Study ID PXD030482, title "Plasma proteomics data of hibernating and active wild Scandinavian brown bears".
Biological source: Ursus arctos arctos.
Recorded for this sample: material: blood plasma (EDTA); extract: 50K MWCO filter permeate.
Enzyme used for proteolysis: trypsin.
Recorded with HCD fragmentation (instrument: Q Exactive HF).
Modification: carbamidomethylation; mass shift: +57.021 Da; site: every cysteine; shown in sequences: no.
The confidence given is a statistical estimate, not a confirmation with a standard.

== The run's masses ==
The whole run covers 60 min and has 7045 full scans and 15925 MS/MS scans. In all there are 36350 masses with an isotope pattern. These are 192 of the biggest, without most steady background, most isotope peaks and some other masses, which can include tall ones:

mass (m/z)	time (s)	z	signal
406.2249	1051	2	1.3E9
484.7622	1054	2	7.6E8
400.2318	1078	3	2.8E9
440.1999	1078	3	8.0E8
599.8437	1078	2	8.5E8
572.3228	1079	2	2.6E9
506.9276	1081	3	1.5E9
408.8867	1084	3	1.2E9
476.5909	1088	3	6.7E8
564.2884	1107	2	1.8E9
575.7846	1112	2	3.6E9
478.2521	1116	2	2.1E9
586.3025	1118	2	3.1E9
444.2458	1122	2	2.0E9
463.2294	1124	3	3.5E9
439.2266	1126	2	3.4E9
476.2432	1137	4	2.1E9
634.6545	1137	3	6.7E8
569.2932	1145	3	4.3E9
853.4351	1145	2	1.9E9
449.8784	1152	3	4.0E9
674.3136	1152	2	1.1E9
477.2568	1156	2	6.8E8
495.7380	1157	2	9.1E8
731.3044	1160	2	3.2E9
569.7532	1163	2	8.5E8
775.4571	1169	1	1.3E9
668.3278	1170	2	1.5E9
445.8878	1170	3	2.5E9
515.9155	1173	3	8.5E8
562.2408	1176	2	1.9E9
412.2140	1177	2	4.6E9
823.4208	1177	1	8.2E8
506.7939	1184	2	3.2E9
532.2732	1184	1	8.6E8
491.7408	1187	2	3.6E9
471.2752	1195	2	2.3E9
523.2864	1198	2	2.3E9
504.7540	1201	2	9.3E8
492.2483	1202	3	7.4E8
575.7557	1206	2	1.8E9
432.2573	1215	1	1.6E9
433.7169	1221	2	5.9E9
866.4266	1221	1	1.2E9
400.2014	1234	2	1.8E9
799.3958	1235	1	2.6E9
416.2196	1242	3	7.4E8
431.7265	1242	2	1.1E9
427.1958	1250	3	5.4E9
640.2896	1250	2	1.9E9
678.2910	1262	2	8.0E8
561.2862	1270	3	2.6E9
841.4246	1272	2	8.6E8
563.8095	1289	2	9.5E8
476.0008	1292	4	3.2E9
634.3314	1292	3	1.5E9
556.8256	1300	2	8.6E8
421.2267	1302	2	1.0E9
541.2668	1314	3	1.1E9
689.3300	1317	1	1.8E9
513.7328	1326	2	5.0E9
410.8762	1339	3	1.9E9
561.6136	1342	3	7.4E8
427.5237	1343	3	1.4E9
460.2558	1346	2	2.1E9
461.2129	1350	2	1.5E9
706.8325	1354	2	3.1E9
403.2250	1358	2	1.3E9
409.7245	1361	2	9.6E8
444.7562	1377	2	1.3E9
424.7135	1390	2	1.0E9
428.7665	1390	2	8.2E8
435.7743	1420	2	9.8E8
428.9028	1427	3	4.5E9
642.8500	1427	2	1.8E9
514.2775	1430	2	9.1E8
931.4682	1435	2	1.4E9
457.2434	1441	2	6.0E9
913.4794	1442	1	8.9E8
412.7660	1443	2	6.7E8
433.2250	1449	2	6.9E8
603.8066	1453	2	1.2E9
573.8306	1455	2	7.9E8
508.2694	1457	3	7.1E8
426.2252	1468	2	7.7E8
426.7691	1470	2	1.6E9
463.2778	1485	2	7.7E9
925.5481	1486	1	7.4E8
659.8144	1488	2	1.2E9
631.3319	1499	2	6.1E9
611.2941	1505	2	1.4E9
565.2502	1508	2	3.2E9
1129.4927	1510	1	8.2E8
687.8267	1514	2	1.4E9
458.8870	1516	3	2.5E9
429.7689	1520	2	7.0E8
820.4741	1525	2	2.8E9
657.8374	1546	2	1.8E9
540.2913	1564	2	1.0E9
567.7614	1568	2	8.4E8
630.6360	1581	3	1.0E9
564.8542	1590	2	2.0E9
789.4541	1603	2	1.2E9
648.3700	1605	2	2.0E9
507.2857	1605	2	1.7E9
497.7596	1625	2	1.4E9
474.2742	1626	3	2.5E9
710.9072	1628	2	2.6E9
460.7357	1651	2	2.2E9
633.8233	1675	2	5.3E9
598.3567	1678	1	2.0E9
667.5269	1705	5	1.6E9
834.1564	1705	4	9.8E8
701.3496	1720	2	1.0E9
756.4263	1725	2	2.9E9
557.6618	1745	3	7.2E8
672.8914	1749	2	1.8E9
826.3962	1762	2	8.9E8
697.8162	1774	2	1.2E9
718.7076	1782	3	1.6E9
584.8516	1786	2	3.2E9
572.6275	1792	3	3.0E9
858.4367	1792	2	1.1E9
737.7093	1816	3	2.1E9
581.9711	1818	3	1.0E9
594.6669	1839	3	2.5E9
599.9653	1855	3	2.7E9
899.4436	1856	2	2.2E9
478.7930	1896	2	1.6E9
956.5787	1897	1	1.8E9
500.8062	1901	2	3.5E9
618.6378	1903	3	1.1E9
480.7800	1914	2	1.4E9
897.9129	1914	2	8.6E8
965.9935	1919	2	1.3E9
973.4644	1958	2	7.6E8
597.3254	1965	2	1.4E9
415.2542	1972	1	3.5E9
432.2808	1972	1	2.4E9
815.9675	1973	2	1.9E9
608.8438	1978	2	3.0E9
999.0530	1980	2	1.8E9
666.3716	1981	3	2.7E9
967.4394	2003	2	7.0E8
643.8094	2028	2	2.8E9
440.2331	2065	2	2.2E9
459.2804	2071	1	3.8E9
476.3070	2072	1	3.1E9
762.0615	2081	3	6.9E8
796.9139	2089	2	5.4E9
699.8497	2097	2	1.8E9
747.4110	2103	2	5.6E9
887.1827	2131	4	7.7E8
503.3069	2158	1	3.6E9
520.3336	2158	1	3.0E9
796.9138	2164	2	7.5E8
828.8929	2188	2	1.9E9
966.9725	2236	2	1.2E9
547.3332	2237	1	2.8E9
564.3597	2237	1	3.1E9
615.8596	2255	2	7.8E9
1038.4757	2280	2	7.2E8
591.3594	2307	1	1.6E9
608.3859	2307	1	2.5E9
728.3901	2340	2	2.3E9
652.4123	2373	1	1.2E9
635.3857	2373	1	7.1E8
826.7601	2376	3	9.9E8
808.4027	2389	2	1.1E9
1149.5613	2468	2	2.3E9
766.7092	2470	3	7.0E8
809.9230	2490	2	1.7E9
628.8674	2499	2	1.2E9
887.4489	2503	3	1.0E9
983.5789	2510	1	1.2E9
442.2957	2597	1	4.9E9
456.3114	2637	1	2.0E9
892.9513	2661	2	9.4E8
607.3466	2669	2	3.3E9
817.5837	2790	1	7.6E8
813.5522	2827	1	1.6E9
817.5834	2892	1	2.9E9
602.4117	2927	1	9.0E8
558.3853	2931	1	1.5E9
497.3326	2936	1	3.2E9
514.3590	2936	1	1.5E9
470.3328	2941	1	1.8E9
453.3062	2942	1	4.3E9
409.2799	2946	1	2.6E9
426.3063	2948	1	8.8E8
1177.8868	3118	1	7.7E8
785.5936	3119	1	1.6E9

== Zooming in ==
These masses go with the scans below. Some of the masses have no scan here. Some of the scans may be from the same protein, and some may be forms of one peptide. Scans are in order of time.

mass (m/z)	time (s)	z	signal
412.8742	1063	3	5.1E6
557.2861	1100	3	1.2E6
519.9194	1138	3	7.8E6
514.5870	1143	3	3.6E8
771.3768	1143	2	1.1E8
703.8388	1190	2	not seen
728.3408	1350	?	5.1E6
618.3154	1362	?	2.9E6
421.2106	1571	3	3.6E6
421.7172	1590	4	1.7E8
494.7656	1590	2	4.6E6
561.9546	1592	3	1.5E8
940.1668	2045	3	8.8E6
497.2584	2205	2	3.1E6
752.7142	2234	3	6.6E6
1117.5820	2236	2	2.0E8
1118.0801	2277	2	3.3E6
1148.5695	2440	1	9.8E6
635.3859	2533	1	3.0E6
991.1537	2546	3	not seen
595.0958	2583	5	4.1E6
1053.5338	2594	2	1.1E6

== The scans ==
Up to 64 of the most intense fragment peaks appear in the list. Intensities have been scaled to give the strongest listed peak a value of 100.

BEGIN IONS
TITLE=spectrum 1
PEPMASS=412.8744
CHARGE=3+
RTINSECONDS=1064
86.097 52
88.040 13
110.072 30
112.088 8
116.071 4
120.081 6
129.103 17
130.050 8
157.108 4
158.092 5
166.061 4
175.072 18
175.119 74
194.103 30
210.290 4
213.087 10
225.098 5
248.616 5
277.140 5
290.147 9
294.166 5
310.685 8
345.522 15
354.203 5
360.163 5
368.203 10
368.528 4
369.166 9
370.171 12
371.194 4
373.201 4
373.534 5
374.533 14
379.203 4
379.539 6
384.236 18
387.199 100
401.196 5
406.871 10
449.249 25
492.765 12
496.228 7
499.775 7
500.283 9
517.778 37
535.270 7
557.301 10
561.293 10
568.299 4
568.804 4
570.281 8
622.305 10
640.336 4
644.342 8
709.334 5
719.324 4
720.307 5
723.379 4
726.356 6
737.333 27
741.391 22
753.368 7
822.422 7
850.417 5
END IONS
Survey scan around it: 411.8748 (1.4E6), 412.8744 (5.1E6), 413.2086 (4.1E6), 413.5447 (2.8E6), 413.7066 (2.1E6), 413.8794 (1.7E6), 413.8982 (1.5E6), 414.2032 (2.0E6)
Peak identities: 175.119 y1, 290.147 y2, 387.199 y3, 194.103 y3++, 500.283 y4, 557.301 y5, 644.342 y6, 741.391 y7, 371.194 y7++, 449.249 y8++, 517.778 y9++, 345.522 y9+++, 561.293 y10++, 374.533 y10+++, 496.228 b4, 248.616 b4++, 737.333 b7, 369.166 b7++, 850.417 b8, 157.108 y1-H2O, 158.092 y1-NH3, 370.171 y3-NH3, 723.379 y7-H2O, 719.324 b7-H2O, 720.307 b7-NH3, 360.163 b7-H2O++, 88.040 a1, 175.072 a2, 709.334 a7, 822.422 a8, 406.871 precursor-H2O+++, 213.087 int PD, 225.098 int SH, 294.166 int HR, 86.097 imm L/I, 110.072 imm H, 112.088 imm R-NH3
Candidate: DSHRPSGIPDR
P(correct): 0.75

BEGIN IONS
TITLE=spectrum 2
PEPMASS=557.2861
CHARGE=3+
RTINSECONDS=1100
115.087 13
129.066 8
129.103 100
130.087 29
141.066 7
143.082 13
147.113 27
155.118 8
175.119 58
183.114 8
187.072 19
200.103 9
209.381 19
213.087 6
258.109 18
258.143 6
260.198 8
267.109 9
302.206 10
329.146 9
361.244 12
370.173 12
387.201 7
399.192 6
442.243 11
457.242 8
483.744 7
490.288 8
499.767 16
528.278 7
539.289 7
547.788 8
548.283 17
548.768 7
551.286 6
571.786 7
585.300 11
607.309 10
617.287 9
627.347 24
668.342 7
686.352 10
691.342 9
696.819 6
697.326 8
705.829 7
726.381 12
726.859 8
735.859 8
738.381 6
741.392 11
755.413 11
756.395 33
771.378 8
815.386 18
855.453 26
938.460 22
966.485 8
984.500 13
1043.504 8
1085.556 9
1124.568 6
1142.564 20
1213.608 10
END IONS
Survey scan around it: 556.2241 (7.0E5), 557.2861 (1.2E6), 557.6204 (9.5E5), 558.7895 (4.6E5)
Peak identities: 147.113 y1, 260.198 y2, 361.244 y3, 490.288 y4, 627.347 y5, 756.395 y6, 855.453 y7, 984.500 y8, 1085.556 y9, 1142.564 y10, 571.786 y10++, 1213.608 y11, 607.309 y11++, 735.859 y14++, 771.378 y15++, 457.242 b5, 528.278 b6, 585.300 b7, 686.352 b8, 815.386 b9, 1043.504 b11, 705.829 b14++, 129.103 y1-H2O, 130.087 y1-NH3, 738.381 y6-H2O, 966.485 y8-H2O, 483.744 y8-H2O++, 1124.568 y10-H2O, 691.342 y13-H2O++, 726.859 y14-H2O++, 183.114 b2-NH3, 668.342 b8-H2O, 399.192 b9-H2O++, 696.819 b14-H2O++, 697.326 b14-NH3++, 551.286 precursor-H2O+++, 115.087 int AA-CO, 129.066 int AG, 143.082 int AA, 187.072 int GE, 200.103 int AAG, 258.109 int AGE, 267.109 int EH, 329.146 int AAGE
Candidate: KAAGEAGTEVEHETLK
P(correct): 0.99

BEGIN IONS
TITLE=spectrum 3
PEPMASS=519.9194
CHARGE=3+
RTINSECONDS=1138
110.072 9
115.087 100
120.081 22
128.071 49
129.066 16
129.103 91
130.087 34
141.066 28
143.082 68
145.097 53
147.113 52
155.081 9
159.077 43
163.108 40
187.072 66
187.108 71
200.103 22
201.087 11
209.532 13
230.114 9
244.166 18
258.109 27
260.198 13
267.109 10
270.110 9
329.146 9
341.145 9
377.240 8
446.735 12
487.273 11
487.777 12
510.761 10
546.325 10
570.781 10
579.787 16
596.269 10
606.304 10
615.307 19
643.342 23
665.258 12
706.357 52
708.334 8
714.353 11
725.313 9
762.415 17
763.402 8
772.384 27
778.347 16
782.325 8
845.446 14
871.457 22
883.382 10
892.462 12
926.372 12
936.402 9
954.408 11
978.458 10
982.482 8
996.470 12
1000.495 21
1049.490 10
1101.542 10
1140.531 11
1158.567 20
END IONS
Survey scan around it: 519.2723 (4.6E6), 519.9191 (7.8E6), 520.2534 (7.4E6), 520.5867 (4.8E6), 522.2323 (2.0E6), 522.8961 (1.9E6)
Peak identities: 147.113 y1, 260.198 y2, 643.342 y5, 772.384 y6, 871.457 y7, 1000.495 y8, 1101.542 y9, 1158.567 y10, 579.787 y10++, 615.307 y11++, 708.334 y13++, 143.082 b2, 200.103 b3, 329.146 b4, 129.103 y1-H2O, 130.087 y1-NH3, 982.482 y8-H2O, 570.781 y10-H2O++, 606.304 y11-H2O++, 115.087 a2, 230.114 int AGT, 258.109 int AGE, 110.072 imm H
Candidate: AAGEAGTEVEH(ox)ETLK
P(correct): 0.60

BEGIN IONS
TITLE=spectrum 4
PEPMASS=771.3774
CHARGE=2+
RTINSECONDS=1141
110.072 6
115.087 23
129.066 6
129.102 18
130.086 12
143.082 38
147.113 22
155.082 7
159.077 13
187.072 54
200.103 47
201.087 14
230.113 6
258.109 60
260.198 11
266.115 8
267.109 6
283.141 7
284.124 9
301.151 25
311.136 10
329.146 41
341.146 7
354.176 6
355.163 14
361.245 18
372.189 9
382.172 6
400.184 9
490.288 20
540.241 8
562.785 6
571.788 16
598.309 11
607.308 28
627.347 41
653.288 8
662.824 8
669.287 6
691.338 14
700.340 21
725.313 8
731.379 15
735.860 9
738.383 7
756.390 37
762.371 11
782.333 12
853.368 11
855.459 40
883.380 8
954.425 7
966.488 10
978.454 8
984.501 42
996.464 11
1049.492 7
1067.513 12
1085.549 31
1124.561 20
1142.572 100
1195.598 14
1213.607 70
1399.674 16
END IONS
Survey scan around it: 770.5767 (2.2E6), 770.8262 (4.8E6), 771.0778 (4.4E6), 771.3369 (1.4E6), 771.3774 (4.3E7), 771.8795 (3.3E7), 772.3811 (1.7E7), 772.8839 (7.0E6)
Relative to scan 2, the neutral mass is about 128.10 Da lighter. The peaks in common include scan 2's y7, y8, y9, y10, y10++, y11, y11++ and y14++. Moved by the same mass: that scan's b5 to 329.146 (b4 here), b6 to 400.184 (b5 here).
Peak identities: 147.113 y1, 260.198 y2, 361.245 y3, 490.288 y4, 627.347 y5, 756.390 y6, 855.459 y7, 984.501 y8, 1085.549 y9, 1142.572 y10, 571.788 y10++, 1213.607 y11, 607.308 y11++, 1399.674 y13, 700.340 y13++, 735.860 y14++, 143.082 b2, 200.103 b3, 329.146 b4, 400.184 b5, 129.102 y1-H2O, 130.086 y1-NH3, 738.383 y6-H2O, 966.488 y8-H2O, 1124.561 y10-H2O, 562.785 y10-H2O++, 1195.598 y11-H2O, 662.824 y12-H2O++, 691.338 y13-H2O++, 311.136 b4-H2O, 382.172 b5-H2O, 540.241 b7-H2O, 669.287 b8-H2O, 115.087 a2, 301.151 a4, 372.189 a5, 762.371 precursor-H2O++, 129.066 int AG, 159.077 int GT, 187.072 int GE, 201.087 int EA, 230.113 int AGT, 258.109 int AGE, 267.109 int EH, 110.072 imm H
Candidate: AAGEAGTEVEHETLK
P(correct): 0.99

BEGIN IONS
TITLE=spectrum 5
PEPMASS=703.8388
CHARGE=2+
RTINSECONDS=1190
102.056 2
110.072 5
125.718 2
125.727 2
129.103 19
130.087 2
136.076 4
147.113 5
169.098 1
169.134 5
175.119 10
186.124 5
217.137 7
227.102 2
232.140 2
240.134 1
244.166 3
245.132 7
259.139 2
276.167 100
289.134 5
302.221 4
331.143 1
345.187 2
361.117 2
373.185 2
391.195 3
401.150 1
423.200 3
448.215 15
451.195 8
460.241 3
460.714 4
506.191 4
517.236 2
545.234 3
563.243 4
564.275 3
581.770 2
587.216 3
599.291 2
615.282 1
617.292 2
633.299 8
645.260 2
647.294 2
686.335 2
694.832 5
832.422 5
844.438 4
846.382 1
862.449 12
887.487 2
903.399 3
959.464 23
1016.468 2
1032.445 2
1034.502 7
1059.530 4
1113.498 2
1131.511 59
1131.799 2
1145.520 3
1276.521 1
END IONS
Peak identities: 175.119 y1, 276.167 y2, 391.195 y3, 448.215 y4, 563.243 y5, 460.714 y9++, 581.770 y11++, 647.294 y12++, 245.132 b2, 844.438 b8, 959.464 b9, 1131.511 b11, 259.139 y2-NH3, 373.185 y3-H2O, 545.234 y5-H2O, 423.200 y8-H2O++, 903.399 y9-NH3, 1032.445 y10-NH3, 1145.520 y11-NH3, 1113.498 b11-H2O, 217.137 a2, 694.832 precursor-H2O++, 102.056 imm E
Candidate: IMLEGSGRDGN(deam)TR
P(correct): 0.99

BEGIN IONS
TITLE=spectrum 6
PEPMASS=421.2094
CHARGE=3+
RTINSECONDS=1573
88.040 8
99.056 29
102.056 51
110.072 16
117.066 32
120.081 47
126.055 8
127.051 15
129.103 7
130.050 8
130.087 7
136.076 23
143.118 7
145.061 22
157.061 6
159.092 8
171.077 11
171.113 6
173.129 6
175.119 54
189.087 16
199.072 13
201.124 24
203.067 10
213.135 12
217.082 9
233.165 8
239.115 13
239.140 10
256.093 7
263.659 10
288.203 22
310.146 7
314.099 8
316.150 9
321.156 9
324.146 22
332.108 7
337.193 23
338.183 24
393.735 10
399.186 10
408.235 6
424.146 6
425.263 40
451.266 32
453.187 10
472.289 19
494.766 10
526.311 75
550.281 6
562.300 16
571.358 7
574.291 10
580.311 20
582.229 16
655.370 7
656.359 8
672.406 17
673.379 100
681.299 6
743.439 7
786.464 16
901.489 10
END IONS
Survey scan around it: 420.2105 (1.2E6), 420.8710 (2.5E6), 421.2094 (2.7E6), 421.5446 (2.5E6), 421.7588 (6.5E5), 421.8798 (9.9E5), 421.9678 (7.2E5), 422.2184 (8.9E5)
Peak identities: 175.119 y1, 288.203 y2, 425.263 y3, 213.135 y3++, 526.311 y4, 263.659 y4++, 673.379 y5, 337.193 y5++, 786.464 y6, 393.735 y6++, 901.489 y7, 494.766 y8++, 145.061 b2, 408.235 y3-NH3, 655.370 y5-H2O, 656.359 y5-NH3, 550.281 y9-H2O++, 127.051 b2-H2O, 256.093 b3-H2O, 117.066 a2, 189.087 int SE-CO, 199.072 int SE-H2O, 203.067 int SD, 217.082 int SE, 239.115 int TH, 314.099 int ESD-H2O, 316.150 int SDI, 332.108 int ESD, 88.040 imm D, 102.056 imm E, 110.072 imm H, 120.081 imm F
Candidate: GSESDIFTHLR
P(correct): 0.99

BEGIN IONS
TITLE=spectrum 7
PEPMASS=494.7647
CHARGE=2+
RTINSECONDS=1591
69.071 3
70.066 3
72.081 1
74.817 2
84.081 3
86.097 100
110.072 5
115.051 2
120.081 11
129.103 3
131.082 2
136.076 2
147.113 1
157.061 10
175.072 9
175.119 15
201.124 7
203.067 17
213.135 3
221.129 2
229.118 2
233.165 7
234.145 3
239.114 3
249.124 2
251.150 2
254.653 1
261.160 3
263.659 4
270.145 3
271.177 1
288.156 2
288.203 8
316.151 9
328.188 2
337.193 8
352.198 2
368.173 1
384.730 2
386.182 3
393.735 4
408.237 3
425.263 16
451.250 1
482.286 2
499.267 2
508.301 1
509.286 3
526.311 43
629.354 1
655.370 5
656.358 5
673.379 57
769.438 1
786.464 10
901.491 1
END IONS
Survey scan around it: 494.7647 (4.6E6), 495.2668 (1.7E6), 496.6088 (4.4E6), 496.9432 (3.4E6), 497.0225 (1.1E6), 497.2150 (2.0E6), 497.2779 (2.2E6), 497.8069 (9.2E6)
Compared with scan 6, the neutral mass is about 273.09 Da lighter. Shared peaks include that scan's y3, y4, y4++, y5, y5++, y6, y6++ and y7.
Peak identities: 175.119 y1, 288.203 y2, 425.263 y3, 526.311 y4, 263.659 y4++, 673.379 y5, 337.193 y5++, 786.464 y6, 393.735 y6++, 901.491 y7, 451.250 y7++, 203.067 b2, 316.151 b3, 271.177 y2-NH3, 408.237 y3-NH3, 508.301 y4-H2O, 509.286 y4-NH3, 254.653 y4-H2O++, 655.370 y5-H2O, 656.358 y5-NH3, 328.188 y5-H2O++, 769.438 y6-NH3, 384.730 y6-H2O++, 175.072 a2, 288.156 a3, 201.124 int DI-CO, 221.129 int FT-CO, 229.118 int DI, 233.165 int IF-CO, 239.114 int TH, 249.124 int FT, 251.150 int HL, 261.160 int IF, 352.198 int THL, 368.173 int FTH-H2O, 386.182 int FTH, 499.267 int IFTH, 86.097 imm L/I, 110.072 imm H, 120.081 imm F
Candidate: SDIFTHLR
P(correct): 0.99

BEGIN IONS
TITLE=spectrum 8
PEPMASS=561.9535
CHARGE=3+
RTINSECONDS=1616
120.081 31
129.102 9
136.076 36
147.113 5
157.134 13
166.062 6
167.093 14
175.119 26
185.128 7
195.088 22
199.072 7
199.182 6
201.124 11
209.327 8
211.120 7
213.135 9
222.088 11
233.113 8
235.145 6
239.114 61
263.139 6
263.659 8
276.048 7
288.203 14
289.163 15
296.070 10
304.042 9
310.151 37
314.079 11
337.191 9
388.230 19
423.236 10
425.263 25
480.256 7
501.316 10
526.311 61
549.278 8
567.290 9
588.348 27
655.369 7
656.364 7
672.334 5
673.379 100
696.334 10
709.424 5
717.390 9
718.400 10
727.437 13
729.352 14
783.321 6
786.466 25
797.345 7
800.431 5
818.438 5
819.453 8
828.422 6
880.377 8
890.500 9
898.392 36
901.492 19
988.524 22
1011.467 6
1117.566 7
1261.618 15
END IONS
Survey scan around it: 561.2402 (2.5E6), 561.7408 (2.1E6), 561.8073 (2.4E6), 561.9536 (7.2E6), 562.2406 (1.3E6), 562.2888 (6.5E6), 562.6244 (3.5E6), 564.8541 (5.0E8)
Against scan 6, the neutral mass is about 422.23 Da heavier. The peaks in common include that scan's y3, y3++, y4, y4++, y5, y5++, y6 and y7. Moved by the same mass: that scan's b2 to 567.290 (b6 here).
Peak identities: 175.119 y1, 288.203 y2, 425.263 y3, 213.135 y3++, 526.311 y4, 263.659 y4++, 673.379 y5, 337.191 y5++, 786.466 y6, 901.492 y7, 988.524 y8, 1117.566 y9, 1261.618 y11, 239.114 b2, 310.151 b3, 423.236 b4, 480.256 b5, 567.290 b6, 696.334 b7, 898.392 b9, 1011.467 b10, 655.369 y5-H2O, 549.278 b6-H2O, 880.377 b9-H2O, 211.120 a2, 157.134 int AL-CO, 185.128 int AL, 120.081 imm F
Candidate: THALGSESDIFTHLR
P(correct): 0.99

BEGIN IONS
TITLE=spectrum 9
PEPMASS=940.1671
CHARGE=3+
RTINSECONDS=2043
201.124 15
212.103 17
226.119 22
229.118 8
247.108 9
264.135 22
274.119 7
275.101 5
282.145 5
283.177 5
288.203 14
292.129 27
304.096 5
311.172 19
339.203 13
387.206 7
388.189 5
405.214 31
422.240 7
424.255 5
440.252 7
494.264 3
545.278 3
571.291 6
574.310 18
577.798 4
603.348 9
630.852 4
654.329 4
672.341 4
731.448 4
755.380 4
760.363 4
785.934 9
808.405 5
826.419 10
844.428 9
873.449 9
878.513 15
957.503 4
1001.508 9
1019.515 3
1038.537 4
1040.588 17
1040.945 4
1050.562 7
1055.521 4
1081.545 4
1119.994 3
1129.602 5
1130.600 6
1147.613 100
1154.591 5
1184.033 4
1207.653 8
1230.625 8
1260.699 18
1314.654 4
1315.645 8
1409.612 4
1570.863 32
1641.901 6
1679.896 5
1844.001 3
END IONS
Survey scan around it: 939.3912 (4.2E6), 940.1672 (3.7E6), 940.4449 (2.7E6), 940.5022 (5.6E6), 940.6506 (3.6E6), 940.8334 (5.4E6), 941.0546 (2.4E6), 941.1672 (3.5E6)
Peak identities: 603.348 y5, 731.448 y6, 878.513 y7, 1050.562 y9, 1147.613 y10, 574.310 y10++, 1260.699 y11, 630.852 y11++, 1570.863 y14, 785.934 y14++, 1641.901 y15, 1844.001 y17, 1038.537 y19++, 1207.653 y22++, 292.129 b2, 405.214 b3, 1129.602 y10-H2O, 274.119 b2-H2O, 275.101 b2-NH3, 387.206 b3-H2O, 388.189 b3-NH3, 1230.625 b11-H2O, 264.135 a2, 212.103 int PN, 226.119 int PQ, 311.172 int PNV, 339.203 int LPQ, 424.255 int PNVL, 440.252 int PQLT, 545.278 int PGDFK, 571.291 int PQLTM, 672.341 int PQLTMT, 1130.600 y10-H2O isotope
Candidate: QYLPQLTMTTAPNVLPGDFKSQLQK
P(correct): 0.99

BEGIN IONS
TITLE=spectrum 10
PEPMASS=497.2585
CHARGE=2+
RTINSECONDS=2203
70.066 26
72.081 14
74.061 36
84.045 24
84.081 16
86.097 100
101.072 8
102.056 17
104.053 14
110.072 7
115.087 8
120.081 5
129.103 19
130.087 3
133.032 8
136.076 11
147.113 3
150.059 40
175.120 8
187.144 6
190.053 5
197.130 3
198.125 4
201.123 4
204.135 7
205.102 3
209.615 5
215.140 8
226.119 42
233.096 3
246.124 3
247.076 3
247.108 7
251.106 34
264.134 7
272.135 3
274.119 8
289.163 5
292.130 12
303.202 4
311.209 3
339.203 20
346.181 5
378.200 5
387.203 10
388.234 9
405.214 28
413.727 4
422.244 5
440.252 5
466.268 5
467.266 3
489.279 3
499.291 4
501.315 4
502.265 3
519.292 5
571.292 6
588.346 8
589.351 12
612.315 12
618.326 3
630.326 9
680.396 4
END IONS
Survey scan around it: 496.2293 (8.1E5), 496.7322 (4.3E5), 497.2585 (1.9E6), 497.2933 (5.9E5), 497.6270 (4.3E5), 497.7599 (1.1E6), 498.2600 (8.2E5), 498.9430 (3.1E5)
Peak identities: 150.059 y1, 251.106 y2, 292.130 b2, 405.214 b3, 502.265 b4, 630.326 b5, 233.096 y2-H2O, 346.181 y3-H2O, 571.292 y5-H2O, 274.119 b2-H2O, 387.203 b3-H2O, 612.315 b5-H2O, 101.072 a1, 264.134 a2, 187.144 int LT-CO, 197.130 int LT-H2O, 198.125 int PQ-CO, 215.140 int LT, 226.119 int PQ, 339.203 int LPQ, 440.252 int PQLT, 70.066 imm P, 74.061 imm T, 84.045 imm Q-NH3, 86.097 imm L/I, 104.053 imm M, 136.076 imm Y
Candidate: QYLPQLTM
P(correct): 0.99

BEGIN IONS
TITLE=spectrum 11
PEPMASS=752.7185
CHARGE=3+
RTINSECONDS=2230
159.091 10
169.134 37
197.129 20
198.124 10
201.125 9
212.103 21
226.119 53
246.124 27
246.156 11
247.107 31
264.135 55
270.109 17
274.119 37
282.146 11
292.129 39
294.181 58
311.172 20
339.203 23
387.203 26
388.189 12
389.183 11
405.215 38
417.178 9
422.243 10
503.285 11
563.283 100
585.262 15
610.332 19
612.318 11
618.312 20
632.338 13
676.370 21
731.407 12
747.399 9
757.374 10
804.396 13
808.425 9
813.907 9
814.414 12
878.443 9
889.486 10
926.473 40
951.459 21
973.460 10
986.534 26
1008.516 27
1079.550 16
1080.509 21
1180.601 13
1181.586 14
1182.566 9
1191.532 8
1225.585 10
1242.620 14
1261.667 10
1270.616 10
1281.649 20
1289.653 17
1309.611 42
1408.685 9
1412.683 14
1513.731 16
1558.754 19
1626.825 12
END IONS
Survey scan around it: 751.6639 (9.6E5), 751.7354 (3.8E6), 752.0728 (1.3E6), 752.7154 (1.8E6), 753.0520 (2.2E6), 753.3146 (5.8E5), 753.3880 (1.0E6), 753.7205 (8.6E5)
Peak identities: -
Candidate: none found

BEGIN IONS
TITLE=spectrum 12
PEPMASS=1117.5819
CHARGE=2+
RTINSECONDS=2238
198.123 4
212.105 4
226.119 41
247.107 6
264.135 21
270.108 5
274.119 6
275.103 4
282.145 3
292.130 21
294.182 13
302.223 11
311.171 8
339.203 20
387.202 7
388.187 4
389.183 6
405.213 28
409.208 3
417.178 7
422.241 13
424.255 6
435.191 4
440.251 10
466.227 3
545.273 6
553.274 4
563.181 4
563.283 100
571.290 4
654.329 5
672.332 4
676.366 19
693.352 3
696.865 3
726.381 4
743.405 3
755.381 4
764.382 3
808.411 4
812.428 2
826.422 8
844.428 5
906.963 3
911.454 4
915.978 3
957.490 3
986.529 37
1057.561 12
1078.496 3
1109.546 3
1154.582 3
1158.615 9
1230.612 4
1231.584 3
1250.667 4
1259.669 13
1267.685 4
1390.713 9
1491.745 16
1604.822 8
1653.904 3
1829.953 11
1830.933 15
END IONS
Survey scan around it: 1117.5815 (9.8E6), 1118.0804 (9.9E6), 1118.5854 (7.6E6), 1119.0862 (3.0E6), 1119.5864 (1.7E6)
Compared with scan 9, the neutral mass is about 584.33 Da lighter. The peaks in common include that scan's b2 and b3. Moved by the same mass: scan 9's y7 to 294.182 (y2 here), y9 to 466.227 (y4 here), y10 to 563.283 (y5 here), y11 to 676.366 (y6 here), y14 to 986.529 (y9 here).
Peak identities: 294.182 y2, 409.208 y3, 466.227 y4, 563.283 y5, 676.366 y6, 986.529 y9, 1057.561 y10, 1158.615 y11, 1259.669 y12, 1390.713 y13, 1491.745 y14, 1604.822 y15, 1829.953 y17, 292.130 b2, 405.213 b3, 743.405 b6, 545.273 y5-H2O, 571.290 y11-NH3++, 906.963 y17-NH3++, 274.119 b2-H2O, 275.103 b2-NH3, 387.202 b3-H2O, 388.187 b3-NH3, 726.381 b6-NH3, 957.490 b8-H2O, 1230.612 b11-H2O, 1231.584 b11-NH3, 264.135 a2, 198.123 int PQ-CO, 212.105 int PN, 226.119 int PQ, 270.108 int PGD, 311.171 int PNV, 339.203 int LPQ, 417.178 int PGDF, 424.255 int PNVL, 435.191 int TMTT, 440.251 int PQLT
Candidate: QYLPQLTMTTAPNVLPGDFK
P(correct): 0.99

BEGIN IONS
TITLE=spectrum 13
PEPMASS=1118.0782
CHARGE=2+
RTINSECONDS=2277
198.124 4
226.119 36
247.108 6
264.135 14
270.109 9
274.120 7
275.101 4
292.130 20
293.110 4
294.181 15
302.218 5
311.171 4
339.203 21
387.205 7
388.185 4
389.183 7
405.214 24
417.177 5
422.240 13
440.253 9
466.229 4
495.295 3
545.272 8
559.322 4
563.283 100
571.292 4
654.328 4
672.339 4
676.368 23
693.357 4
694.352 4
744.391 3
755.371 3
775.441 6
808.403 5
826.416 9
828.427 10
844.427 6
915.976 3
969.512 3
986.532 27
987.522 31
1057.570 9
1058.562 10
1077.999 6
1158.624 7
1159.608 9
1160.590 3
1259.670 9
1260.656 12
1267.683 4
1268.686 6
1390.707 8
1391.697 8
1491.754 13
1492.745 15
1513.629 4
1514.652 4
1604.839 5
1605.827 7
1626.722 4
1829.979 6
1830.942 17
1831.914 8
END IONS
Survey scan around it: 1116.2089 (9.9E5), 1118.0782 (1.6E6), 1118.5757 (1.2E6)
Compared with scan 12, the neutral mass is about 0.99 Da heavier. Shared peaks include scan 12's b2, b3, y2, y4, y5 and y6. Moved by the same mass: that scan's y9 to 987.522, y10 to 1058.562, y11 to 1159.608, y12 to 1260.656, y13 to 1391.697.
Peak identities: 294.181 y2, 466.229 y4, 563.283 y5, 676.368 y6, 775.441 y7, 987.522 y9, 1058.562 y10, 1159.608 y11, 1260.656 y12, 1391.697 y13, 1492.745 y14, 1605.827 y15, 1830.942 y17, 915.976 y17++, 292.130 b2, 405.214 b3, 545.272 y5-H2O, 969.512 y9-H2O, 274.120 b2-H2O, 275.101 b2-NH3, 387.205 b3-H2O, 388.185 b3-NH3, 264.135 a2, 198.124 int PQ-CO, 226.119 int PQ, 270.109 int PGD, 339.203 int LPQ, 417.177 int PGDF, 440.253 int PQLT, 571.292 int PQLTM, 672.339 int PQLTMT
Candidate: QYLPQLTMTTAPN(deam)VLPGDFK
P(correct): 0.55
Lower-ranked matches: QYLPQ(deam)LTMTTAPNVLPGDFK, 0.35
Same sequence; the site is what is uncertain.

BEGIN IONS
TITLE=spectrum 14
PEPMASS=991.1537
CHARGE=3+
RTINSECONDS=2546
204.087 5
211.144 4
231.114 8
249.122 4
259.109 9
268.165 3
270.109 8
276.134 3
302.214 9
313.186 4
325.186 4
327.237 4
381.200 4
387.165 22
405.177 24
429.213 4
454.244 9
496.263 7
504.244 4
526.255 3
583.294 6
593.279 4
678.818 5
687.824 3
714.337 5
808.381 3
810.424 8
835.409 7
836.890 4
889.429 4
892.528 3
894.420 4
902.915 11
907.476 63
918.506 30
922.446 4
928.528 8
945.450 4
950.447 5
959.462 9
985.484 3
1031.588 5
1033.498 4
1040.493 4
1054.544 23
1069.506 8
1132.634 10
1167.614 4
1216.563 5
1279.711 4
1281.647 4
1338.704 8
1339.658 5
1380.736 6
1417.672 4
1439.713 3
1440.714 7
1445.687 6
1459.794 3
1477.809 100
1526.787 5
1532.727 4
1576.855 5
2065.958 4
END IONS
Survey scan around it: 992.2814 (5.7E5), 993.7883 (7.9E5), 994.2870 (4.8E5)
Peak identities: 496.263 y4, 583.294 y5, 810.424 y8, 907.476 y9, 454.244 y9++, 1054.544 y10, 1167.614 y11, 1281.647 y12, 1338.704 y13, 1439.713 y14, 1526.787 y15, 381.200 b3, 593.279 b5, 835.409 b7, 922.446 b8, 1069.506 b9, 1216.563 b10, 687.824 b12++, 1445.687 b13, 1532.727 b14, 902.915 b17++, 959.462 b18++, 231.114 b4-NH3++, 526.255 b9-H2O++, 678.818 b12-H2O++, 714.337 b13-H2O++, 808.381 b15-H2O++, 836.890 b16-H2O++, 894.420 b17-NH3++, 950.447 b18-H2O++, 985.484 precursor-NH3+++, 325.186 int PGGL
Candidate: SRHPDLESFFGTASTGNIFPGGLSPSHR
P(correct): 0.99

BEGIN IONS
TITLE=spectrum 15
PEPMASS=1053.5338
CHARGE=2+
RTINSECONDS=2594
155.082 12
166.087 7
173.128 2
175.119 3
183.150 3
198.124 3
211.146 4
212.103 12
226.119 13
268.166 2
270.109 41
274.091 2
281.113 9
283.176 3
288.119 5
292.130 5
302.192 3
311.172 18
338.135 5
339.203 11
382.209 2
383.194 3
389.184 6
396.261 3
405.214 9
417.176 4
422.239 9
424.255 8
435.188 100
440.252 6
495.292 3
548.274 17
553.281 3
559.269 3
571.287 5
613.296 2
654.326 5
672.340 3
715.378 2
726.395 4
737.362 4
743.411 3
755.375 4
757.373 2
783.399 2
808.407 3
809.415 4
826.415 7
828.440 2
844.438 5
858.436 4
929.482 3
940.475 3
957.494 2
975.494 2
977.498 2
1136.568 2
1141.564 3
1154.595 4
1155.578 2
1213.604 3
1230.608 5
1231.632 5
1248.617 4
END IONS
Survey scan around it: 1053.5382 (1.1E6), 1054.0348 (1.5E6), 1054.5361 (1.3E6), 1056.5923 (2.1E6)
Against scan 12, the neutral mass is about 128.10 Da lighter. The peaks in common include scan 12's b2, b3 and b6. Shifted by that mass: that scan's y2 to 166.087 (y1 here), y3 to 281.113 (y2 here), y4 to 338.135 (y3 here), y5 to 435.188 (y4 here), y6 to 548.274 (y5 here).
Peak identities: 166.087 y1, 281.113 y2, 338.135 y3, 435.188 y4, 548.274 y5, 858.436 y8, 929.482 y9, 292.130 b2, 405.214 b3, 743.411 b6, 975.494 b8, 417.176 y4-H2O, 613.296 b5-NH3, 957.494 b8-H2O, 1230.608 b11-H2O, 155.082 int PG, 183.150 int LP-CO, 198.124 int PQ-CO, 211.146 int LP, 212.103 int PN, 226.119 int PQ, 268.166 int LPG, 270.109 int PGD, 311.172 int PNV, 339.203 int LPQ, 382.209 int APNV, 383.194 int LPGD, 424.255 int PNVL, 440.252 int PQLT, 672.340 int PQLTMT
Candidate: QYLPQLTMTTAPNVLPGDF
P(correct): 0.99

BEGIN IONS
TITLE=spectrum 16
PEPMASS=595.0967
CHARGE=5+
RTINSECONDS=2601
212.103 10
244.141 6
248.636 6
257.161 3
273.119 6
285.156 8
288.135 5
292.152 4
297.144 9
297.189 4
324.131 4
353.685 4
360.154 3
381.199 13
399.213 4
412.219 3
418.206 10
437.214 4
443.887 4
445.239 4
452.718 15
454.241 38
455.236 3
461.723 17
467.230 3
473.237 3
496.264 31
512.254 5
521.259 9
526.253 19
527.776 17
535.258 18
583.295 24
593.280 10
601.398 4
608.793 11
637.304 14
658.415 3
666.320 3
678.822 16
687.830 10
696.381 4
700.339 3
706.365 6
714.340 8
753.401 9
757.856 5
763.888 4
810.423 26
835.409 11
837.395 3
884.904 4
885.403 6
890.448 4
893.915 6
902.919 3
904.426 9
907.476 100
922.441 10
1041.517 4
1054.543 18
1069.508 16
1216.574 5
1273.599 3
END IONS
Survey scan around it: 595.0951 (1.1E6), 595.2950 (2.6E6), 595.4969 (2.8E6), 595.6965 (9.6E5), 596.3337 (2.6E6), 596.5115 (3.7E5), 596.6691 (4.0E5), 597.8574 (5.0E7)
The same neutral mass as scan 14, in a different charge state. The peaks in common include scan 14's b12++, b17++, y4, y5, y8, y9, y9++ and y10.
Peak identities: 399.213 y3, 496.264 y4, 248.636 y4++, 583.295 y5, 292.152 y5++, 696.381 y6, 753.401 y7, 810.423 y8, 907.476 y9, 454.241 y9++, 1054.543 y10, 527.776 y10++, 763.888 y15++, 244.141 b2, 381.199 b3, 593.280 b5, 297.144 b5++, 706.365 b6, 353.685 b6++, 835.409 b7, 418.206 b7++, 922.441 b8, 461.723 b8++, 1069.508 b9, 535.258 b9++, 1216.574 b10, 608.793 b10++, 1273.599 b11, 637.304 b11++, 687.830 b12++, 902.919 b17++, 890.448 y9-NH3, 445.239 y9-H2O++, 288.135 b5-H2O++, 904.426 b8-H2O, 452.718 b8-H2O++, 526.253 b9-H2O++, 678.822 b12-H2O++, 714.340 b13-H2O++, 757.856 b14-H2O++, 893.915 b17-H2O++, 1041.517 a9, 212.103 int PGG, 273.119 int TGN, 285.156 int GNI, 360.154 int STGN, 412.219 int PGGLS
Candidate: SRHPDLESFFGTASTGNIFPGGLSPSHR
P(correct): 0.99

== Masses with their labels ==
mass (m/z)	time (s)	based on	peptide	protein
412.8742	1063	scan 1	DSHRPSGIPDR (uncertain)	-
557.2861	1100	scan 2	KAAGEAGTEVEHETLK	Fibrinogen alpha chain (A0A452RFM8)
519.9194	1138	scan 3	AAGEAGTEVEH(ox)ETLK (uncertain)	Fibrinogen alpha chain (A0A452RFM8), if the peptide is right
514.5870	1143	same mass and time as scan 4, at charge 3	AAGEAGTEVEHETLK	Fibrinogen alpha chain (A0A452RFM8)
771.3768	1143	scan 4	AAGEAGTEVEHETLK	Fibrinogen alpha chain (A0A452RFM8)
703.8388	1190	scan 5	IMLEGSGRDGN(deam)TR	Fibrinogen alpha chain (A0A452RFM8)
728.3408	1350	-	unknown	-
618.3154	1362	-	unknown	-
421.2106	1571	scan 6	GSESDIFTHLR	Fibrinogen alpha chain (A0A452RFM8)
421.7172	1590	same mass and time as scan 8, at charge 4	THALGSESDIFTHLR	Fibrinogen alpha chain (A0A452RFM8)
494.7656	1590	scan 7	SDIFTHLR	Fibrinogen alpha chain (A0A452RFM8)
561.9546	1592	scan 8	THALGSESDIFTHLR	Fibrinogen alpha chain (A0A452RFM8)
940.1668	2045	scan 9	QYLPQLTMTTAPNVLPGDFKSQLQK	Fibrinogen alpha chain (A0A452RFM8)
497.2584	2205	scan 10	QYLPQLTM	Fibrinogen alpha chain (A0A452RFM8)
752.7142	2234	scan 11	unknown	-
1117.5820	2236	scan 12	QYLPQLTMTTAPNVLPGDFK	Fibrinogen alpha chain (A0A452RFM8)
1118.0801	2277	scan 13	QYLPQLTMTTAPN(deam)VLPGDFK (site uncertain)	Fibrinogen alpha chain (A0A452RFM8)
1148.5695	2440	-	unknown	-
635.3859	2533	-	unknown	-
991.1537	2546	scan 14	SRHPDLESFFGTASTGNIFPGGLSPSHR	Fibrinogen alpha chain (A0A452RFM8)
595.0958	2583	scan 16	SRHPDLESFFGTASTGNIFPGGLSPSHR	Fibrinogen alpha chain (A0A452RFM8)
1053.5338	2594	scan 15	QYLPQLTMTTAPNVLPGDF	Fibrinogen alpha chain (A0A452RFM8)

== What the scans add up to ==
- Scans 2, 4, 5, 6, 7, 8, 9, 10, 12, 13, 14, 15 and 16: 11 peptides of Fibrinogen alpha chain (A0A452RFM8, Ursus americanus). These scans cover residues 219-243, 259-271, 707-734, 740-754 and 791-806 of its 1064 residues. Scan 3 may belong here too.